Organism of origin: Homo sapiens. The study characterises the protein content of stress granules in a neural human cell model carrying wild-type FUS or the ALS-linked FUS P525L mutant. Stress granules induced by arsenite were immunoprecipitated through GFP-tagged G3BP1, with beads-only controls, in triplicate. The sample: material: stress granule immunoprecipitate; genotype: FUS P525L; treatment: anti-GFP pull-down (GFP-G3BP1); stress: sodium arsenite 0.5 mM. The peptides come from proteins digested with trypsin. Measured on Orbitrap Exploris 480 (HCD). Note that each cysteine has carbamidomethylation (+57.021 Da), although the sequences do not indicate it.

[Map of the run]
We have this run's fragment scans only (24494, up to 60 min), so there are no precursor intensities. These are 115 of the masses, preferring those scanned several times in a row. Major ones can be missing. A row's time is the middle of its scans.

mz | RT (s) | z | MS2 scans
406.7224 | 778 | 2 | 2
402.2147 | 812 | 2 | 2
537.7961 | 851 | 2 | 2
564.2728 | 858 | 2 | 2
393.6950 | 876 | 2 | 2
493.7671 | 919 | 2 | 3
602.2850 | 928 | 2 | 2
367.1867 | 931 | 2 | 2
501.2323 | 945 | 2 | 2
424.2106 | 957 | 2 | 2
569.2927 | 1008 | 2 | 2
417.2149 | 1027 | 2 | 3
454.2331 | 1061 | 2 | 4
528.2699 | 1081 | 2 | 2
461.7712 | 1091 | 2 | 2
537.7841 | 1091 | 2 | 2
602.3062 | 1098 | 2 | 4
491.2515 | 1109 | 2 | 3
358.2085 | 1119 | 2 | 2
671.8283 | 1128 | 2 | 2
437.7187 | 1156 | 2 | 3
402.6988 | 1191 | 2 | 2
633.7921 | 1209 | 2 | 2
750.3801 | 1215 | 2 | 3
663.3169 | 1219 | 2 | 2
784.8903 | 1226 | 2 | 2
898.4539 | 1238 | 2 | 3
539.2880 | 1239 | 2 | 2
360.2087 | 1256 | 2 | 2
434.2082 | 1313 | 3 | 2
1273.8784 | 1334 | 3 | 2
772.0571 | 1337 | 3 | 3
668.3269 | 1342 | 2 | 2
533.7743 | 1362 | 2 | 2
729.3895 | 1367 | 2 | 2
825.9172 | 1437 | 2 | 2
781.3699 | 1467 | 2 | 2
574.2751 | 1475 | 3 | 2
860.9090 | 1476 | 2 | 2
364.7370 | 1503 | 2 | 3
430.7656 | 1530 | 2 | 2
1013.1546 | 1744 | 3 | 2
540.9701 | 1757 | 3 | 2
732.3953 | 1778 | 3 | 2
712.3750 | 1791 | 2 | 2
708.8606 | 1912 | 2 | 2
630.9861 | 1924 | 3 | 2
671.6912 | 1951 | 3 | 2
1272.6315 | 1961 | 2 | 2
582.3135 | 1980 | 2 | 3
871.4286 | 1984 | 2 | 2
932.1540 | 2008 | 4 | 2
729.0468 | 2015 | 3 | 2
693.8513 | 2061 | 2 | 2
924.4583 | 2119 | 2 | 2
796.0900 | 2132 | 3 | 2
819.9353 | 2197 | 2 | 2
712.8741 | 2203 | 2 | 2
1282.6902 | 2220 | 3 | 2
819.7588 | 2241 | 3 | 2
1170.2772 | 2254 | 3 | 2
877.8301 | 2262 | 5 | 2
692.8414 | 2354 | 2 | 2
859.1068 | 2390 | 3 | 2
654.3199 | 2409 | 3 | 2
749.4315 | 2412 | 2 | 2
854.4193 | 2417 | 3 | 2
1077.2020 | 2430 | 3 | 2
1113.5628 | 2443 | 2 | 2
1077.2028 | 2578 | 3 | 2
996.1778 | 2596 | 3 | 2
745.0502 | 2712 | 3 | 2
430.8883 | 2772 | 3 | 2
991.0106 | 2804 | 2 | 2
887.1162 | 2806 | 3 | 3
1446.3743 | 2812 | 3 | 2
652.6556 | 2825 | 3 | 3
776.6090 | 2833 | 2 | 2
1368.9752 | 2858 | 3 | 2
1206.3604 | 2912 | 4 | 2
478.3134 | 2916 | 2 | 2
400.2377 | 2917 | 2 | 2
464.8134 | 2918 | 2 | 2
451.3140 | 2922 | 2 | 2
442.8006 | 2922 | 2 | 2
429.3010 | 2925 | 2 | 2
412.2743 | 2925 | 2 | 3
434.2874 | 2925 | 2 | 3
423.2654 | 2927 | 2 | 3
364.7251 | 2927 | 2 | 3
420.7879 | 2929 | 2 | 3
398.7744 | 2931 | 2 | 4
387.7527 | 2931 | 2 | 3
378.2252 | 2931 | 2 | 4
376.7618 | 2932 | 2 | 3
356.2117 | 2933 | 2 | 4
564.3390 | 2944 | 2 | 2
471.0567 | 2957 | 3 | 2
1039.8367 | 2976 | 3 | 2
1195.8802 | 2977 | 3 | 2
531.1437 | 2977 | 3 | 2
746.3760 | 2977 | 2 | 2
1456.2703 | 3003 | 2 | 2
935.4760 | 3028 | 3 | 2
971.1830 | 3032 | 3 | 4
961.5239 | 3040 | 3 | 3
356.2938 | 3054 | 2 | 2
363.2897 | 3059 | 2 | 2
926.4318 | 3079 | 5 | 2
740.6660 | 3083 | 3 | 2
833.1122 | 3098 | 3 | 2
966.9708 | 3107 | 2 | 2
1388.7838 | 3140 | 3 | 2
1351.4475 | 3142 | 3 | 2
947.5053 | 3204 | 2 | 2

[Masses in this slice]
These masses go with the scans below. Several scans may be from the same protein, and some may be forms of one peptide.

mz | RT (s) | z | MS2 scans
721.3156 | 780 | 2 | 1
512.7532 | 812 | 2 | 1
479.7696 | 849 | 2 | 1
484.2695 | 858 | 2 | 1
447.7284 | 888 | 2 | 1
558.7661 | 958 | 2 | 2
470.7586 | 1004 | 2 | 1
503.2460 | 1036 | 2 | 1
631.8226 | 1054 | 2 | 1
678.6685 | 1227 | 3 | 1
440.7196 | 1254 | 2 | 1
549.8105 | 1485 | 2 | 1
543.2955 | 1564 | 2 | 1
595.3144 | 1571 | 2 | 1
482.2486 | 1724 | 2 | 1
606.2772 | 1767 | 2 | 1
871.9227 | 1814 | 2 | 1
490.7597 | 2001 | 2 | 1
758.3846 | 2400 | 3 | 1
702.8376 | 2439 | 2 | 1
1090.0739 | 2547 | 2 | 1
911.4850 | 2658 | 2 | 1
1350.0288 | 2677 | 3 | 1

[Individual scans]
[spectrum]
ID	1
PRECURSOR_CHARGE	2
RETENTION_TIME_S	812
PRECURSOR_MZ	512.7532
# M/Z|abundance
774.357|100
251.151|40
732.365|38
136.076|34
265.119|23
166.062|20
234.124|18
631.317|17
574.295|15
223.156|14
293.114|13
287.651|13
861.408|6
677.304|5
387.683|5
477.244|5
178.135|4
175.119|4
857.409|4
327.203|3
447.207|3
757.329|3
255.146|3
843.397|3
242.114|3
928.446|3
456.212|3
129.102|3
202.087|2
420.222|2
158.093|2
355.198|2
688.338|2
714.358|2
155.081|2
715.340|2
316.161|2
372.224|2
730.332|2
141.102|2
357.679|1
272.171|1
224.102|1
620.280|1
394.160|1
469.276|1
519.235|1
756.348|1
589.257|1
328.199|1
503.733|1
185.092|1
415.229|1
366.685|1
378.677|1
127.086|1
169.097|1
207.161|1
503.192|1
Sequences that fit: {"LHPGTSCPR": "confident"}
Protein: RNA-binding protein MEX3B (MEX3B, Q6ZN04)
Marked peaks: 175.119 -> y1, 272.171 -> y2, 519.235 -> y4, 620.280 -> y5, 677.304 -> y6, 774.357 -> y7, 387.683 -> y7 2+, 456.212 -> y8 2+, 251.151 -> b2, 158.093 -> y1-NH3, 255.146 -> y2-NH3, 756.348 -> y7-H2O, 757.329 -> y7-NH3, 378.677 -> y7-H2O 2+, 447.207 -> y8-H2O 2+, 223.156 -> a2, 127.086 -> PG-CO internal, 155.081 -> PG internal, 503.192 -> PGTSC internal

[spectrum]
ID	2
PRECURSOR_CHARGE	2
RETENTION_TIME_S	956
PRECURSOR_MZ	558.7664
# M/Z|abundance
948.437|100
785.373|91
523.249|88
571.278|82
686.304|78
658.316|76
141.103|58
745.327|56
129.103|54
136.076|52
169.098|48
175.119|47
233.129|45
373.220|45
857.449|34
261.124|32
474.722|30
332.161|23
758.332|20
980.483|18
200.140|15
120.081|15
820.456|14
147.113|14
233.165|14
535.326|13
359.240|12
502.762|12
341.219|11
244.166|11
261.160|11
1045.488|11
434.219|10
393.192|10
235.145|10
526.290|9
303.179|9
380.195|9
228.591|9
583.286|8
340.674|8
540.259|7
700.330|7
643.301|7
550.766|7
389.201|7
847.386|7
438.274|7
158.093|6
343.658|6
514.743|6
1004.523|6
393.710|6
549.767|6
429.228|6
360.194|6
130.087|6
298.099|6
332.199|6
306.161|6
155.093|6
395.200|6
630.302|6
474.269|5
Sequences that fit: {"APYVDHQMR": "confident"}
Protein: Centrosome-associated protein ALMS1 (ALMS1, Q8TCU4)
Marked peaks: 175.119 -> y1, 306.161 -> y2, 434.219 -> y3, 571.278 -> y4, 686.304 -> y5, 343.658 -> y5 2+, 785.373 -> y6, 393.192 -> y6 2+, 948.437 -> y7, 474.722 -> y7 2+, 1045.488 -> y8, 523.249 -> y8 2+, 169.098 -> b2, 332.161 -> b3, 158.093 -> y1-NH3, 141.103 -> a2, 549.767 -> parent-H2O 2+, 233.129 -> PY-CO internal, 261.124 -> PY internal, 360.194 -> PYV internal, 136.076 -> Imm-Y

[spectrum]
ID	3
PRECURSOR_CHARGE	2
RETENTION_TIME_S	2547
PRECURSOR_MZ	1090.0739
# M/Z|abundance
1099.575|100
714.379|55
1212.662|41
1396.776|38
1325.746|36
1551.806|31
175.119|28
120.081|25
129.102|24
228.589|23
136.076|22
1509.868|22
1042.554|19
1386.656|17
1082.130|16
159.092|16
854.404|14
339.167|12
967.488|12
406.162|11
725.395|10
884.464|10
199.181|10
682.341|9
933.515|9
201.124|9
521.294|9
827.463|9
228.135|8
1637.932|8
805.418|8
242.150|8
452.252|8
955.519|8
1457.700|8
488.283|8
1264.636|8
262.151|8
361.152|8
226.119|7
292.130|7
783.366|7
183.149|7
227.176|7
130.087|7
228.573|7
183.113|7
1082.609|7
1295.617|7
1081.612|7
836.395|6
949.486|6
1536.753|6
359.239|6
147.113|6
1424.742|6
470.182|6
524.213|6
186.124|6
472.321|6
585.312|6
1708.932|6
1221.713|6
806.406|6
Sequences that fit: {"SGSFYQLALLGSQIPEEALR": "confident"}
Protein: Centrosome-associated protein ALMS1 (ALMS1, Q8TCU4)
Marked peaks: 175.119 -> y1, 359.239 -> y3, 488.283 -> y4, 714.379 -> y6, 827.463 -> y7, 955.519 -> y8, 1042.554 -> y9, 1099.575 -> y10, 1212.662 -> y11, 1325.746 -> y12, 1396.776 -> y13, 1509.868 -> y14, 1637.932 -> y15, 783.366 -> b7, 854.404 -> b8, 967.488 -> b9, 361.152 -> b4-H2O, 524.213 -> b5-H2O, 836.395 -> b8-H2O, 949.486 -> b9-H2O, 199.181 -> LL-CO internal, 227.176 -> LL internal, 242.150 -> QL internal, 292.130 -> YQ internal, 120.081 -> Imm-F, 136.076 -> Imm-Y

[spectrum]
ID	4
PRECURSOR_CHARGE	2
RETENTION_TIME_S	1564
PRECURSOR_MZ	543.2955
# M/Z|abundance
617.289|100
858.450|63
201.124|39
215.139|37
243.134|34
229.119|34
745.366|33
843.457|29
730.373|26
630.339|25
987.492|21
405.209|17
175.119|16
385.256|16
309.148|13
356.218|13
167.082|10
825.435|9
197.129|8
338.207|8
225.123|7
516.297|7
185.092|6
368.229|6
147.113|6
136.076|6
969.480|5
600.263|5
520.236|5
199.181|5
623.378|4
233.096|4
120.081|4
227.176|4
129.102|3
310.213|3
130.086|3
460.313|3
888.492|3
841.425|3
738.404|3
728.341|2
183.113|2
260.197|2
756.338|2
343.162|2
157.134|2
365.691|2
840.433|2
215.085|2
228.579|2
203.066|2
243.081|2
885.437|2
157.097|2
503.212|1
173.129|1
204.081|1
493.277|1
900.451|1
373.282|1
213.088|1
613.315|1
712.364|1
Sequences that fit: {"ELLLPDTER": "confident"}
Protein: Importin-4 (IPO4, Q8TEX9)
Marked peaks: 175.119 -> y1, 405.209 -> y3, 520.236 -> y4, 617.289 -> y5, 309.148 -> y5 2+, 730.373 -> y6, 365.691 -> y6 2+, 843.457 -> y7, 243.134 -> b2, 356.218 -> b3, 503.212 -> y4-NH3, 600.263 -> y5-NH3, 712.364 -> y6-H2O, 225.123 -> b2-H2O, 338.207 -> b3-H2O, 215.139 -> a2, 185.092 -> PD-CO internal, 199.181 -> LL-CO internal, 213.088 -> PD internal, 227.176 -> LL internal
Likely interfering peptide: VELDNMPLR [z=2] - 229.119 -> b2, 385.256 -> y3, 516.297 -> y4, 630.339 -> y5, 745.366 -> y6, 858.450 -> y7, 987.492 -> y8

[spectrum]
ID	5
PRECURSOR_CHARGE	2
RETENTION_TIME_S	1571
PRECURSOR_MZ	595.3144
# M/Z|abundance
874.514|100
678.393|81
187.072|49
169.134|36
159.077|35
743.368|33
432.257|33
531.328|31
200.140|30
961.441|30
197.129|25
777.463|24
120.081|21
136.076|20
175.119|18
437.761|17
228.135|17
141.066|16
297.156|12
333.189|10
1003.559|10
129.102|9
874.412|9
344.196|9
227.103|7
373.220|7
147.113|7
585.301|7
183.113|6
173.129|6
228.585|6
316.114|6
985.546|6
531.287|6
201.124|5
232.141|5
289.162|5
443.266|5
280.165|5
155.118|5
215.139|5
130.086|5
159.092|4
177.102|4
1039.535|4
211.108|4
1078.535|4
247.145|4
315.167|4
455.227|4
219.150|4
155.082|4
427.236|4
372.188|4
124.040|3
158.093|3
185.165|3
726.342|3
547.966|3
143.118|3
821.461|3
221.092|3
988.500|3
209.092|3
Sequences that fit: {"GEEPVFVVTGR": "confident"}
Protein: RNA-binding protein MEX3B (MEX3B, Q6ZN04)
Marked peaks: 175.119 -> y1, 232.141 -> y2, 333.189 -> y3, 432.257 -> y4, 531.328 -> y5, 678.393 -> y6, 777.463 -> y7, 874.514 -> y8, 437.761 -> y8 2+, 1003.559 -> y9, 187.072 -> b2, 316.114 -> b3, 158.093 -> y1-NH3, 985.546 -> y9-H2O, 159.077 -> a2, 169.134 -> PV-CO internal, 173.129 -> VT-CO internal, 183.113 -> VT-H2O internal, 197.129 -> PV internal, 201.124 -> VT internal, 209.092 -> EP-H2O internal, 219.150 -> VF-CO internal, 227.103 -> EP internal, 247.145 -> VF internal, 344.196 -> PVF internal, 443.266 -> PVFV internal, 120.081 -> Imm-F

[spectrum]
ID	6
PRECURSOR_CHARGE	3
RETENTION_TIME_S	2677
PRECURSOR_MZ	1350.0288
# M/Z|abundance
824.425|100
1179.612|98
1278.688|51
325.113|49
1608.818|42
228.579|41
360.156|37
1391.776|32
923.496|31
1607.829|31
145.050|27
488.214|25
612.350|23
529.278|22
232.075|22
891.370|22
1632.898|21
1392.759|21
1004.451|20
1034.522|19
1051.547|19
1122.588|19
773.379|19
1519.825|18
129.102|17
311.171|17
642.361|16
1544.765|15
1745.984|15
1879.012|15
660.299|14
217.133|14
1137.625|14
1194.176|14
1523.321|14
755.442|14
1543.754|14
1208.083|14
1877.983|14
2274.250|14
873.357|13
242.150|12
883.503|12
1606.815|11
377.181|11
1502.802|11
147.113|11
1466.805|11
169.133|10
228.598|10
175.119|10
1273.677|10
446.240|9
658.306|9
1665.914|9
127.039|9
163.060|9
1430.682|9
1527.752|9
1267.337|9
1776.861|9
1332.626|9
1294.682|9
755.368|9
Sequences that fit: {"ACPFDQTAINTDIDVLPVNFALLQLVGAQVPDHQSIK": "fairly confident"}
Protein: Roquin-2 (RC3H2, Q9HBD1)
Marked peaks: 147.113 -> y1, 612.350 -> y5, 824.425 -> y7, 923.496 -> y8, 1051.547 -> y9, 1122.588 -> y10, 1179.612 -> y11, 1278.688 -> y12, 1391.776 -> y13, 1519.825 -> y14, 1632.898 -> y15, 1745.984 -> y16, 2274.250 -> y21, 1137.625 -> y21 2+, 1194.176 -> y22 2+, 232.075 -> b2, 891.370 -> b8, 1004.451 -> b9, 129.102 -> y1-H2O, 1034.522 -> y9-NH3, 1502.802 -> y14-NH3, 873.357 -> b8-H2O, 242.150 -> LQ internal, 311.171 -> PVN internal, 360.156 -> PFD internal, 446.240 -> NFAL internal, 488.214 -> PFDQ internal, 529.278 -> PVNFA internal, 642.361 -> PVNFAL internal, 660.299 -> PFDQTA internal

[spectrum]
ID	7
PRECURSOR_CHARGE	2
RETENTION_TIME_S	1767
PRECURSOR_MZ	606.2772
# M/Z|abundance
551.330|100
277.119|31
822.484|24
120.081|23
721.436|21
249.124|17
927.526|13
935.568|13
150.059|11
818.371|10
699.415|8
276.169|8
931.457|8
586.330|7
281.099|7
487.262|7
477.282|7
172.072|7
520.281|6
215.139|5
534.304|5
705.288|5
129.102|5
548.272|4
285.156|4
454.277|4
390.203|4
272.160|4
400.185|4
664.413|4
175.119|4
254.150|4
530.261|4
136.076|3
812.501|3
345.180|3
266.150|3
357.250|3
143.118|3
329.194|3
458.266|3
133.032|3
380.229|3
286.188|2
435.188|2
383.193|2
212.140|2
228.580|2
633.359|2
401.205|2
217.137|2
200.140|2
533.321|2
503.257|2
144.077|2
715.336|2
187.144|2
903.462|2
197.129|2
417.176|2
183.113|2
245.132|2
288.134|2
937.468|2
Sequences that fit: {"SKAECEILMM": "leaning"}
Protein: Heterogeneous nuclear ribonucleoprotein U-like protein 1 (HNRNPUL1, Q9BUJ2), if the peptide is right
Marked peaks: 150.059 -> y1, 281.099 -> y2, 705.288 -> b6, 818.371 -> b7, 931.457 -> b8, 903.462 -> a8

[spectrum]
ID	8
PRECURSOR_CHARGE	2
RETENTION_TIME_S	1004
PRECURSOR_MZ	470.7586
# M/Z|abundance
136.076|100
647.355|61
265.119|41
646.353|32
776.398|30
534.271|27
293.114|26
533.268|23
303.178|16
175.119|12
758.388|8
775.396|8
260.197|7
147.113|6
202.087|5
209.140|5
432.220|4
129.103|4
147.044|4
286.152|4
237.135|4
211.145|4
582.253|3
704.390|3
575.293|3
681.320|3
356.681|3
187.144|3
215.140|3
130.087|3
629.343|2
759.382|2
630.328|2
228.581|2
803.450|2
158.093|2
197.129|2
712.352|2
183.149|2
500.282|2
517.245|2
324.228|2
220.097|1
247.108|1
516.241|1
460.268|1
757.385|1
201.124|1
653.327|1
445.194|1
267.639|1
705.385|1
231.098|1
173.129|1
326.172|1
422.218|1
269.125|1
Sequences that fit: {"HVTEDVLK": "tentative"}
Protein: Centrosome-associated protein ALMS1 (ALMS1, Q8TCU4), if the peptide is right
Marked peaks: 147.113 -> y1, 260.197 -> y2, 704.390 -> y6, 803.450 -> y7, 237.135 -> b2, 582.253 -> b5, 681.320 -> b6, 129.103 -> y1-H2O, 130.087 -> y1-NH3, 776.398 -> b7-H2O, 209.140 -> a2, 653.327 -> a6

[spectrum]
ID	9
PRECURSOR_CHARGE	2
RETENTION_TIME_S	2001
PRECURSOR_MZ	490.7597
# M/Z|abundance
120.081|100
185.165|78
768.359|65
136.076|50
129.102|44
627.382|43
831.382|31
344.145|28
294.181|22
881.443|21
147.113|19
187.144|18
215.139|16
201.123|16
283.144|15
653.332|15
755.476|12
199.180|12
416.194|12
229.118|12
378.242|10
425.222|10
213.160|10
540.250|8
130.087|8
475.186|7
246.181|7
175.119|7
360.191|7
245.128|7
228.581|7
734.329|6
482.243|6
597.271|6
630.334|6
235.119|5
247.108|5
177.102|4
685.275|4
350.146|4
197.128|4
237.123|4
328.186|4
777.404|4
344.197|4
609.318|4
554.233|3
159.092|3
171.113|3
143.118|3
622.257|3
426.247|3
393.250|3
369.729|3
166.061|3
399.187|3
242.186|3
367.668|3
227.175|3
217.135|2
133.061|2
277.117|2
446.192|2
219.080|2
Sequences that fit: {"VIDLDMFK": "confident"}
Protein: Prolyl endopeptidase-like (PREPL, Q4J6C6)
Marked peaks: 147.113 -> y1, 294.181 -> y2, 425.222 -> y3, 540.250 -> y4, 653.332 -> y5, 768.359 -> y6, 881.443 -> y7, 213.160 -> b2, 328.186 -> b3, 129.102 -> y1-H2O, 130.087 -> y1-NH3, 185.165 -> a2, 482.243 -> parent-NH3 2+, 201.123 -> ID-CO internal, 229.118 -> ID internal, 344.145 -> DLD internal, 475.186 -> DLDM internal, 120.081 -> Imm-F

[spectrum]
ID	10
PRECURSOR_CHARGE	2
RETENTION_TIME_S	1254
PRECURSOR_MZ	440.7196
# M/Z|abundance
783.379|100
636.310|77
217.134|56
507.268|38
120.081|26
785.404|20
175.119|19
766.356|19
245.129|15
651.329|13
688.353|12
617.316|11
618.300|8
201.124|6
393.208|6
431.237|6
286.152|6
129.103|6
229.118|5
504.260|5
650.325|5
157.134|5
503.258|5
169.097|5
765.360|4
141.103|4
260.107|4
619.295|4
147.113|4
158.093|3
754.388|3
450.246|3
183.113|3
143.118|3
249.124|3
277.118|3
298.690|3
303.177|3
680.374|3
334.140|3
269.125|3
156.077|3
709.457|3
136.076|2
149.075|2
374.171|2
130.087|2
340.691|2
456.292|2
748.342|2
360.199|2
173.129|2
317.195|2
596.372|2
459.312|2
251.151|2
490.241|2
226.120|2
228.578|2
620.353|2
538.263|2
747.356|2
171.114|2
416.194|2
Sequences that fit: {"PFEGFQR": "confident"}
Protein: Heterogeneous nuclear ribonucleoprotein U-like protein 1 (HNRNPUL1, Q9BUJ2)
Marked peaks: 175.119 -> y1, 303.177 -> y2, 450.246 -> y3, 507.268 -> y4, 636.310 -> y5, 783.379 -> y6, 245.129 -> b2, 374.171 -> b3, 158.093 -> y1-NH3, 286.152 -> y2-NH3, 490.241 -> y4-NH3, 618.300 -> y5-H2O, 766.356 -> y6-NH3, 217.134 -> a2, 249.124 -> FE-CO internal, 277.118 -> FE internal, 334.140 -> FEG internal, 120.081 -> Imm-F

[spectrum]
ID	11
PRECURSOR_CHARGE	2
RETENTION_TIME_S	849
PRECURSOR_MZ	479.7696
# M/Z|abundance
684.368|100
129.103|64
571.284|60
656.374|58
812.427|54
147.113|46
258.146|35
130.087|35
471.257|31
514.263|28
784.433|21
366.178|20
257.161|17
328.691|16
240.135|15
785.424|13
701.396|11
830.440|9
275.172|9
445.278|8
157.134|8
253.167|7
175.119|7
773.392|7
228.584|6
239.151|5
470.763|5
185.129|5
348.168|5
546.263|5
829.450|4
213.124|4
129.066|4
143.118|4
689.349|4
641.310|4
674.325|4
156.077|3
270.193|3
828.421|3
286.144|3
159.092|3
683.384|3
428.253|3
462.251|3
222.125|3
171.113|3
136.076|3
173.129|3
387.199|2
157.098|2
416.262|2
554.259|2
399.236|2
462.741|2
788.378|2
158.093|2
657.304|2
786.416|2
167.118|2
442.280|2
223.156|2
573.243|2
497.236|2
Sequences that fit: {"LREDGIQK": "confident"}
Protein: AH receptor-interacting protein (AIP, O00170)
Marked peaks: 147.113 -> y1, 275.172 -> y2, 445.278 -> y4, 689.349 -> y6, 270.193 -> b2, 399.236 -> b3, 514.263 -> b4, 571.284 -> b5, 286.144 -> b5 2+, 684.368 -> b6, 812.427 -> b7, 129.103 -> y1-H2O, 130.087 -> y1-NH3, 257.161 -> y2-H2O, 258.146 -> y2-NH3, 428.253 -> y4-NH3, 828.421 -> y7-NH3, 253.167 -> b2-NH3, 497.236 -> b4-NH3, 554.259 -> b5-NH3, 656.374 -> a6, 784.433 -> a7, 470.763 -> parent-H2O 2+, 471.257 -> parent-NH3 2+, 143.118 -> GI-CO internal, 171.113 -> GI internal

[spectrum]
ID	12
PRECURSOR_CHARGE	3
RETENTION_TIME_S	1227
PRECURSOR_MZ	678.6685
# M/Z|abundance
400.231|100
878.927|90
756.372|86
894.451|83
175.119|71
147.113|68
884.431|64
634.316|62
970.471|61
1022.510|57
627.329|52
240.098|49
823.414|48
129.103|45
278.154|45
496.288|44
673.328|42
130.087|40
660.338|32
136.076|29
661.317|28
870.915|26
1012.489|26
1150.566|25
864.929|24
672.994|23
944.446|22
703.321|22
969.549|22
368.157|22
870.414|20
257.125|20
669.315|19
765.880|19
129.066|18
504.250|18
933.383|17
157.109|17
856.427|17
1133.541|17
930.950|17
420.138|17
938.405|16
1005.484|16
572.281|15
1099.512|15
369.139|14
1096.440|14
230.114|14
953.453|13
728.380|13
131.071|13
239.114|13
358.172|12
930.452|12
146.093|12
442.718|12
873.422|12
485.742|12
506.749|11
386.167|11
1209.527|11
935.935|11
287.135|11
Sequences that fit: {"RPLEMEQQQAYRPEMK": "confident"}
Protein: Heterogeneous nuclear ribonucleoprotein U-like protein 1 (HNRNPUL1, Q9BUJ2)
Marked peaks: 147.113 -> y1, 278.154 -> y2, 504.250 -> y4, 823.414 -> y6, 894.451 -> y7, 1022.510 -> y8, 1150.566 -> y9, 496.288 -> b4, 627.329 -> b5, 756.372 -> b6, 884.431 -> b7, 442.718 -> b7 2+, 1012.489 -> b8, 506.749 -> b8 2+, 765.880 -> b12 2+, 878.927 -> b14 2+, 944.446 -> b15 2+, 129.103 -> y1-H2O, 130.087 -> y1-NH3, 1005.484 -> y8-NH3, 1133.541 -> y9-NH3, 930.452 -> y15-H2O 2+, 175.119 -> b3-H2O 2+, 870.414 -> b14-NH3 2+, 935.935 -> b15-NH3 2+, 728.380 -> a6, 672.994 -> parent-NH3 3+, 257.125 -> QQ internal, 368.157 -> EQQ-H2O internal, 386.167 -> EQQ internal, 136.076 -> Imm-Y, 673.328 -> parent-NH3 3+ isotope, 870.915 -> b14-NH3 2+ isotope, 930.950 -> y15-H2O 2+ isotope

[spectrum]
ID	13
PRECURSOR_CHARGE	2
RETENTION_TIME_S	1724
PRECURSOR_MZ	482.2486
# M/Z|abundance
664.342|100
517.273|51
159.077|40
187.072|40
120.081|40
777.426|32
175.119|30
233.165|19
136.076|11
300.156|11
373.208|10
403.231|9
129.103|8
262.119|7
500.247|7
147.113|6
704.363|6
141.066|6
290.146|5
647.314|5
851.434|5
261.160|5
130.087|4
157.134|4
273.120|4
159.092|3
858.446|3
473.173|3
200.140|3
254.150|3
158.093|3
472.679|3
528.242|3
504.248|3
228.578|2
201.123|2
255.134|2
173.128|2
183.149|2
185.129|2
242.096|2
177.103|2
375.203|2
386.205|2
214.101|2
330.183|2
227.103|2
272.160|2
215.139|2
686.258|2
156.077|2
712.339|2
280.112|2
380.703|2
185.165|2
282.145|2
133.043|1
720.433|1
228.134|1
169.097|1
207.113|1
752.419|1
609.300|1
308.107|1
Sequences that fit: {"DALFNIDR": "confident"}
Protein: Centrosome-associated protein ALMS1 (ALMS1, Q8TCU4)
Marked peaks: 175.119 -> y1, 290.146 -> y2, 403.231 -> y3, 517.273 -> y4, 664.342 -> y5, 777.426 -> y6, 187.072 -> b2, 300.156 -> b3, 158.093 -> y1-NH3, 273.120 -> y2-NH3, 386.205 -> y3-NH3, 500.247 -> y4-NH3, 647.314 -> y5-NH3, 380.703 -> y6-NH3 2+, 282.145 -> b3-H2O, 159.077 -> a2, 272.160 -> a3, 157.134 -> AL-CO internal, 185.129 -> AL internal, 200.140 -> NI-CO internal, 228.134 -> NI internal, 233.165 -> LF-CO internal, 261.160 -> LF internal, 262.119 -> FN internal, 375.203 -> LFN internal, 120.081 -> Imm-F

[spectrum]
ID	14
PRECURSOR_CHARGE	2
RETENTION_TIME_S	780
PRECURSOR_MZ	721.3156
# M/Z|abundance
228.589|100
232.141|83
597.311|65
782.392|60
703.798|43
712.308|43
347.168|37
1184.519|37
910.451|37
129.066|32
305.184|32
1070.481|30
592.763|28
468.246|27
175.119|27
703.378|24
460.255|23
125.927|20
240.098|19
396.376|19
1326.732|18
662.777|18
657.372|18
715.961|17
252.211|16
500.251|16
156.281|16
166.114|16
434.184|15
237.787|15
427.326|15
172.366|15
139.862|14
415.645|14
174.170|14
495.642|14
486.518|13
Sequences that fit: {"EQNCQGQHLDGR": "confident"}
Protein: Centrosome-associated protein ALMS1 (ALMS1, Q8TCU4)
Marked peaks: 175.119 -> y1, 232.141 -> y2, 347.168 -> y3, 460.255 -> y4, 597.311 -> y5, 782.392 -> y7, 910.451 -> y8, 1070.481 -> y9, 1184.519 -> y10, 592.763 -> y10 2+, 240.098 -> b2-H2O, 712.308 -> parent-H2O 2+

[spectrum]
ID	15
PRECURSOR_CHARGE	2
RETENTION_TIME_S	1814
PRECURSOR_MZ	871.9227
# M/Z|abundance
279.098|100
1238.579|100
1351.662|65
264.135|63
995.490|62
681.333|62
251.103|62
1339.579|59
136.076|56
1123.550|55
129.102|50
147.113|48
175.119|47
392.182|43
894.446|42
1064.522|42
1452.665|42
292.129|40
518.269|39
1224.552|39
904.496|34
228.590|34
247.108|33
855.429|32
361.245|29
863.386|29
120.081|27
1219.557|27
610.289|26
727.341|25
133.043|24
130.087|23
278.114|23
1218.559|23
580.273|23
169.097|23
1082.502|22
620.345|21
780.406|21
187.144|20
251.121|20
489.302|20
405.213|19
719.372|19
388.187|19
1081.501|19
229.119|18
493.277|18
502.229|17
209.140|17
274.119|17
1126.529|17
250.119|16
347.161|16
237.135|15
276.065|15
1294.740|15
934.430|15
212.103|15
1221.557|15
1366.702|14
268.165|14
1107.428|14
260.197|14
Sequences that fit: {"N[Deamidated]YILDQTNVYGSAQR": "fairly confident"}
Protein: Heterogeneous nuclear ribonucleoprotein U-like protein 1 (HNRNPUL1, Q9BUJ2)
Marked peaks: 175.119 -> y1, 518.269 -> y5, 681.333 -> y6, 780.406 -> y7, 894.446 -> y8, 995.490 -> y9, 1123.550 -> y10, 1238.579 -> y11, 1351.662 -> y12, 279.098 -> b2, 392.182 -> b3, 1221.557 -> y11-NH3, 251.103 -> a2, 136.076 -> Imm-Y

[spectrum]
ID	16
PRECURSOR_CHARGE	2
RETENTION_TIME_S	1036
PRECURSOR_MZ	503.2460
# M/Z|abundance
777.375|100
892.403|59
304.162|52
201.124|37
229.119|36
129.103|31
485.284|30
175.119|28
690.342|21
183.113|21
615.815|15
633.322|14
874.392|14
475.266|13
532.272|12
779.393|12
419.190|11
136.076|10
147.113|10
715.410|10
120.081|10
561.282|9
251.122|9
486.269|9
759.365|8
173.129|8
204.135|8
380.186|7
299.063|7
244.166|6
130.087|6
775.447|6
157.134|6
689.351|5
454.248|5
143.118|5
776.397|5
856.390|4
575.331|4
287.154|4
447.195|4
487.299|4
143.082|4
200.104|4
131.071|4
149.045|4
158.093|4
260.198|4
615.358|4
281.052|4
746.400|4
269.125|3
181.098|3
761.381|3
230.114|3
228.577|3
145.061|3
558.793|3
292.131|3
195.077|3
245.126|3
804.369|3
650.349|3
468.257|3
Sequences that fit: {"LDSGTLDER": "confident"}
Protein: Centrosome-associated protein ALMS1 (ALMS1, Q8TCU4)
Marked peaks: 175.119 -> y1, 304.162 -> y2, 419.190 -> y3, 532.272 -> y4, 633.322 -> y5, 690.342 -> y6, 777.375 -> y7, 892.403 -> y8, 229.119 -> b2, 158.093 -> y1-NH3, 759.365 -> y7-H2O, 380.186 -> y7-H2O 2+, 874.392 -> y8-H2O, 201.124 -> a2, 145.061 -> SG internal

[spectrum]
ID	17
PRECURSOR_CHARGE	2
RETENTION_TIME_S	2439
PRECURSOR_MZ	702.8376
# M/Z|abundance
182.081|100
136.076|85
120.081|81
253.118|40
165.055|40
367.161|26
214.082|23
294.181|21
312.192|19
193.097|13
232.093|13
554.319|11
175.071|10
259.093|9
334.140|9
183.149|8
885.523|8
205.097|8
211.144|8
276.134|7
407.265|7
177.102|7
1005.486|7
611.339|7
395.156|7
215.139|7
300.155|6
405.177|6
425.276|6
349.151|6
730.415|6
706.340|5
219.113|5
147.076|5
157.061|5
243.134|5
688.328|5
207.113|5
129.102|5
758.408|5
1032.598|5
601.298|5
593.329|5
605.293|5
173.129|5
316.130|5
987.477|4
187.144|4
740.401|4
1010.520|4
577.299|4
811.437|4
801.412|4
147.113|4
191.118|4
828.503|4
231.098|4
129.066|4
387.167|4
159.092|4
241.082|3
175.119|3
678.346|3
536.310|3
Sequences that fit: {"SSGYPLTIEGFAY": "confident"}
Protein: Heterogeneous nuclear ribonucleoprotein U-like protein 1 (HNRNPUL1, Q9BUJ2)
Marked peaks: 182.081 -> y1, 253.118 -> y2, 1010.520 -> y9, 175.071 -> b2, 232.093 -> b3, 395.156 -> b4, 605.293 -> b6, 706.340 -> b7, 1005.486 -> b10, 157.061 -> b2-H2O, 214.082 -> b3-H2O, 688.328 -> b7-H2O, 801.412 -> b8-H2O, 987.477 -> b10-H2O, 147.076 -> a2, 367.161 -> a4, 577.299 -> a6, 678.346 -> a7, 177.102 -> GF-CO internal, 183.149 -> PL-CO internal, 187.144 -> LT-CO internal, 191.118 -> FA-CO internal, 205.097 -> GF internal, 211.144 -> PL internal, 215.139 -> LT internal, 219.113 -> FA internal, 243.134 -> IE internal, 276.134 -> GFA internal, 294.181 -> PLT-H2O internal, 300.155 -> IEG internal, 312.192 -> PLT internal, 316.130 -> EGF-H2O internal, 334.140 -> EGF internal, 405.177 -> SGYP internal, 425.276 -> PLTI internal, 554.319 -> PLTIE internal, 611.339 -> PLTIEG internal, 120.081 -> Imm-F, 136.076 -> Imm-Y

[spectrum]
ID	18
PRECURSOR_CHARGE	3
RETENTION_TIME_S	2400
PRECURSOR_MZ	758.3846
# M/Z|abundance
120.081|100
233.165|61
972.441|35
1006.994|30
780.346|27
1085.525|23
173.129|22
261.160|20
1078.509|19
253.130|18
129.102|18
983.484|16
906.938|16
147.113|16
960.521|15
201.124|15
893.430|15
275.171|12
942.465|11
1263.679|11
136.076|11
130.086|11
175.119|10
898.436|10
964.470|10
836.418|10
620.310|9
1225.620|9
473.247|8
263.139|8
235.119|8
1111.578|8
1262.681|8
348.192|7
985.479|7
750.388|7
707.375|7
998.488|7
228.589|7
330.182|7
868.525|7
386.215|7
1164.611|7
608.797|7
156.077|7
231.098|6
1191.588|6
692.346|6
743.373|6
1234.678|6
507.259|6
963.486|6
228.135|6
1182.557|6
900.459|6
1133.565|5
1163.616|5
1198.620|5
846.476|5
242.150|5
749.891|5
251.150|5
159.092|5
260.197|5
Sequences that fit: {"FLSLTEEDLNKFESLTMGAK": "confident"}
Protein: Zinc finger CCHC domain-containing protein 14 (ZCCHC14, Q8WYQ9)
Marked peaks: 147.113 -> y1, 275.171 -> y3, 507.259 -> y5, 707.375 -> y7, 836.418 -> y8, 983.484 -> y9, 1111.578 -> y10, 1225.620 -> y11, 906.938 -> y16 2+, 963.486 -> y17 2+, 1006.994 -> y18 2+, 261.160 -> b2, 348.192 -> b3, 129.102 -> y1-H2O, 130.086 -> y1-NH3, 201.124 -> y2-NH3, 998.488 -> y18-NH3 2+, 330.182 -> b3-H2O, 233.165 -> a2, 228.135 -> LN internal, 231.098 -> TE internal, 120.081 -> Imm-F
Likely interfering peptide: HLYTLDGGDIINALCFSPNR [z=3] - 175.119 -> y1, 251.150 -> b2, 386.215 -> y3, 473.247 -> y4, 620.310 -> y5, 743.373 -> b6, 780.346 -> y6, 893.430 -> y7, 964.470 -> y8, 972.441 -> b9, 1078.509 -> y9, 1085.525 -> b10, 1191.588 -> y10

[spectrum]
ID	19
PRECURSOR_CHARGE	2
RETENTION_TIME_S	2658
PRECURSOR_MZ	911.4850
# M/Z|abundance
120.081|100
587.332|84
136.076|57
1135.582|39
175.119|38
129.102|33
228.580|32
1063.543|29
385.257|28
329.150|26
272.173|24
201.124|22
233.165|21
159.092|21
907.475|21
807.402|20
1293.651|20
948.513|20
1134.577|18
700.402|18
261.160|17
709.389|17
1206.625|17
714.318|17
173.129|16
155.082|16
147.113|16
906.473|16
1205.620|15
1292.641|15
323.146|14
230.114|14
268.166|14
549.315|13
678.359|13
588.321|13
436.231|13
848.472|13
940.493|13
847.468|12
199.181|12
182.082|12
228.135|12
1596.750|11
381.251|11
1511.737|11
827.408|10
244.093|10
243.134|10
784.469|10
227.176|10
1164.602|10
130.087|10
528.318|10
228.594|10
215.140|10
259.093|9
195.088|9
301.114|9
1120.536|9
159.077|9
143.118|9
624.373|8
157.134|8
Sequences that fit: {"LLNETLGEVGSPGLLFY": "tentative"}
Protein: Importin-4 (IPO4, Q8TEX9), if the peptide is right
Marked peaks: 182.082 -> y1, 329.150 -> y2, 709.389 -> y6, 227.176 -> b2, 1063.543 -> y10-H2O, 199.181 -> a2, 268.166 -> PGL internal, 381.251 -> PGLL internal, 528.318 -> PGLLF internal, 120.081 -> Imm-F, 136.076 -> Imm-Y

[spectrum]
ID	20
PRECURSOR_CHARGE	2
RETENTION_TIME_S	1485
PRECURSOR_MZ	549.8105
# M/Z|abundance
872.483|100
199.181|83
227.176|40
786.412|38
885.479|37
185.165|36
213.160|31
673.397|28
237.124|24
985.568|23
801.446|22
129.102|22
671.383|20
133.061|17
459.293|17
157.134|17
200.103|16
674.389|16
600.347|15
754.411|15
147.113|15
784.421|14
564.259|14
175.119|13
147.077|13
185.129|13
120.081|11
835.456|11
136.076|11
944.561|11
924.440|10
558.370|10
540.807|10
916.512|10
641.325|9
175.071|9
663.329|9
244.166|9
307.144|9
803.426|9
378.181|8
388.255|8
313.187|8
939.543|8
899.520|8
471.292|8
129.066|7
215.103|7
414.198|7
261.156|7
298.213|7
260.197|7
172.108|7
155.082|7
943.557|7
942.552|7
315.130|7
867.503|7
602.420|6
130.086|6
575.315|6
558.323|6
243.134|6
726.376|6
Sequences that fit: {"QALLDSPLNK": "fairly confident"}
Protein: Centrosome-associated protein ALMS1 (ALMS1, Q8TCU4)
Marked peaks: 147.113 -> y1, 261.156 -> y2, 471.292 -> y4, 558.323 -> y5, 899.520 -> y8, 200.103 -> b2, 313.187 -> b3, 129.102 -> y1-H2O, 130.086 -> y1-NH3, 172.108 -> a2, 540.807 -> parent-H2O 2+
Likely interfering peptide: ILAQDVAQLK [z=2] - 227.176 -> b2, 260.197 -> y2, 298.213 -> b3, 388.255 -> y3, 459.293 -> y4, 801.446 -> y7, 872.483 -> y8, 985.568 -> y9

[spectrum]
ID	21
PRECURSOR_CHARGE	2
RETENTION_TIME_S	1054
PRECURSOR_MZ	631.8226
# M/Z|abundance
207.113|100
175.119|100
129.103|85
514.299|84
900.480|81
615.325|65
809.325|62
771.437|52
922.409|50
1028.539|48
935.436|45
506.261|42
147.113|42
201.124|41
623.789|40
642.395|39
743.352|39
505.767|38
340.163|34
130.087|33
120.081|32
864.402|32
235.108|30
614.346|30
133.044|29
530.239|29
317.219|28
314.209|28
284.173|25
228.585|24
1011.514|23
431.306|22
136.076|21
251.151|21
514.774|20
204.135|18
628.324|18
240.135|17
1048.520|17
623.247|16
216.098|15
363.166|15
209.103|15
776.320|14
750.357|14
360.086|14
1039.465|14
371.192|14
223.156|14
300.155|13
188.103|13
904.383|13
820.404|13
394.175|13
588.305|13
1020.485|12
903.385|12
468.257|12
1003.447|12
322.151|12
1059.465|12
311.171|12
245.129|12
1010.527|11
Sequences that fit: {"SFQEEKPLER": "confident"}
Protein: Centrosome-associated protein ALMS1 (ALMS1, Q8TCU4)
Marked peaks: 175.119 -> y1, 514.299 -> y4, 642.395 -> y5, 771.437 -> y6, 900.480 -> y7, 1028.539 -> y8, 514.774 -> y8 2+, 588.305 -> y9 2+, 235.108 -> b2, 363.166 -> b3, 1010.527 -> y8-H2O, 1011.514 -> y8-NH3, 505.767 -> y8-H2O 2+, 506.261 -> y8-NH3 2+, 207.113 -> a2, 120.081 -> Imm-F

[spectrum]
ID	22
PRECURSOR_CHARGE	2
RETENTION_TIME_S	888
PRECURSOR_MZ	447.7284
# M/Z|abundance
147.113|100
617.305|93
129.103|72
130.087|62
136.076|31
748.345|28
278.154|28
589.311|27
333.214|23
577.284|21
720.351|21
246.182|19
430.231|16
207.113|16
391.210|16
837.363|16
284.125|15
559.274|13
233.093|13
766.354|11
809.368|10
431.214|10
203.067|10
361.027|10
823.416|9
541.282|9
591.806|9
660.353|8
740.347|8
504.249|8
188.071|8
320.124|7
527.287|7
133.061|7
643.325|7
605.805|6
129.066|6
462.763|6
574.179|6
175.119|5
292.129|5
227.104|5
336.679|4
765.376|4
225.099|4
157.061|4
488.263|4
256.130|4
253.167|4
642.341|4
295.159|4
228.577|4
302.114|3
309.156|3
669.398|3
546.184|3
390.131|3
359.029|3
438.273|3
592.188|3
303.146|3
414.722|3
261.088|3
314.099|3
Against scan 12, this peptide measures about 1139.54 Da lighter. The peaks in common include that scan's y1, y2, y4 and y6. Shifted by that mass, divided by the ion's charge: that scan's b14 2+ to 309.156 (b5 2+ here).
Sequences that fit: {"AYRPEMK": "confident"}
Protein: Heterogeneous nuclear ribonucleoprotein U-like protein 1 (HNRNPUL1, Q9BUJ2)
Marked peaks: 147.113 -> y1, 278.154 -> y2, 504.249 -> y4, 660.353 -> y5, 823.416 -> y6, 391.210 -> b3, 488.263 -> b4, 617.305 -> b5, 309.156 -> b5 2+, 748.345 -> b6, 129.103 -> y1-H2O, 130.087 -> y1-NH3, 642.341 -> y5-H2O, 643.325 -> y5-NH3, 207.113 -> a2, 589.311 -> a5, 720.351 -> a6, 227.104 -> PE internal, 136.076 -> Imm-Y

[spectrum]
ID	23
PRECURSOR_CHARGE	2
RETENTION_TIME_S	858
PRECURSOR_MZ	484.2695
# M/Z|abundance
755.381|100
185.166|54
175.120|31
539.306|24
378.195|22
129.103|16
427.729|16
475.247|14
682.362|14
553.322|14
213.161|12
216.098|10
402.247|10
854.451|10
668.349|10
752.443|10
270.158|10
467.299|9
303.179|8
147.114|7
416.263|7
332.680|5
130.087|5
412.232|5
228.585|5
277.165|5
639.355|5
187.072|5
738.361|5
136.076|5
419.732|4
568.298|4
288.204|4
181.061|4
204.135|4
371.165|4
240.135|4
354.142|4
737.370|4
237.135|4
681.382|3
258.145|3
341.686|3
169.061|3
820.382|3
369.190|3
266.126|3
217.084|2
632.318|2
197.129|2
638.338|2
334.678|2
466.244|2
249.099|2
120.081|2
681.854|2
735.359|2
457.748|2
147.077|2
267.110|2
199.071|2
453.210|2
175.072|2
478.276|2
Sequences that fit: {"LVSEHVQR": "confident"}
Protein: Centrosome-associated protein ALMS1 (ALMS1, Q8TCU4)
Marked peaks: 175.120 -> y1, 303.179 -> y2, 402.247 -> y3, 539.306 -> y4, 270.158 -> y4 2+, 668.349 -> y5, 334.678 -> y5 2+, 755.381 -> y6, 378.195 -> y6 2+, 854.451 -> y7, 427.729 -> y7 2+, 213.161 -> b2, 737.370 -> y6-H2O, 738.361 -> y6-NH3, 369.190 -> y6-H2O 2+, 185.166 -> a2, 199.071 -> SE-H2O internal, 217.084 -> SE internal, 237.135 -> HV internal, 249.099 -> EH-H2O internal, 267.110 -> EH internal, 354.142 -> SEH internal, 453.210 -> VSEH internal

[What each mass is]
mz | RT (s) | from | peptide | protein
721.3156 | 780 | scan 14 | EQNCQGQHLDGR | ALMS1
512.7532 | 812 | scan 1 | LHPGTSCPR | MEX3B
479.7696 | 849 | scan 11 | LREDGIQK | AIP
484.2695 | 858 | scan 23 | LVSEHVQR | ALMS1
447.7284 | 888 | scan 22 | AYRPEMK | HNRNPUL1
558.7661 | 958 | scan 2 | APYVDHQMR | ALMS1
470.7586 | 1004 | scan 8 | HVTEDVLK (uncertain) | ALMS1, if the peptide is right
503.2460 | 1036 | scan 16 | LDSGTLDER | ALMS1
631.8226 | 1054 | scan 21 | SFQEEKPLER | ALMS1
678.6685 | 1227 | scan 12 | RPLEMEQQQAYRPEMK | HNRNPUL1
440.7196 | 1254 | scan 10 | PFEGFQR | HNRNPUL1
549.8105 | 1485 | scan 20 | QALLDSPLNK | ALMS1
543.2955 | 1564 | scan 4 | ELLLPDTER | IPO4
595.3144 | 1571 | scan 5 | GEEPVFVVTGR | MEX3B
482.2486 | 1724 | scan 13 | DALFNIDR | ALMS1
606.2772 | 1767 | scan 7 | SKAECEILMM (uncertain) | HNRNPUL1, if the peptide is right
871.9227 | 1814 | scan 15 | N[Deamidated]YILDQTNVYGSAQR | HNRNPUL1
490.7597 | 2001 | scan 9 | VIDLDMFK | PREPL
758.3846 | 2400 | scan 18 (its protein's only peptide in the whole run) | FLSLTEEDLNKFESLTMGAK | ZCCHC14 (rests on one peptide)
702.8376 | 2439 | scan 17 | SSGYPLTIEGFAY | HNRNPUL1
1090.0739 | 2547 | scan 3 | SGSFYQLALLGSQIPEEALR | ALMS1
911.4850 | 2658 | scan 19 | LLNETLGEVGSPGLLFY (only a guess) | IPO4, if the peptide is right
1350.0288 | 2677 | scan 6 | ACPFDQTAINTDIDVLPVNFALLQLVGAQVPDHQSIK | RC3H2

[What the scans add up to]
- Scans 1 and 5: 2 peptides of RNA-binding protein MEX3B (MEX3B, Q6ZN04). These scans cover residues 106-116 and 432-440 of its 569 residues.
- Scans 2, 3, 13, 14, 16, 20, 21 and 23: 8 peptides of Centrosome-associated protein ALMS1 (ALMS1, Q8TCU4). These scans cover residues 1530-1549, 1630-1639, 2197-2204, 2805-2814, 2935-2943, 3059-3067, 4003-4014 and 4077-4084 of its 4168 residues. Scan 8 may belong here too.
- Scans 10, 12, 15, 17 and 22: 5 peptides of Heterogeneous nuclear ribonucleoprotein U-like protein 1 (HNRNPUL1, Q9BUJ2). These scans cover residues 127-142, 229-241, 501-515 and 520-526 of its 856 residues. Scan 7 may belong here too.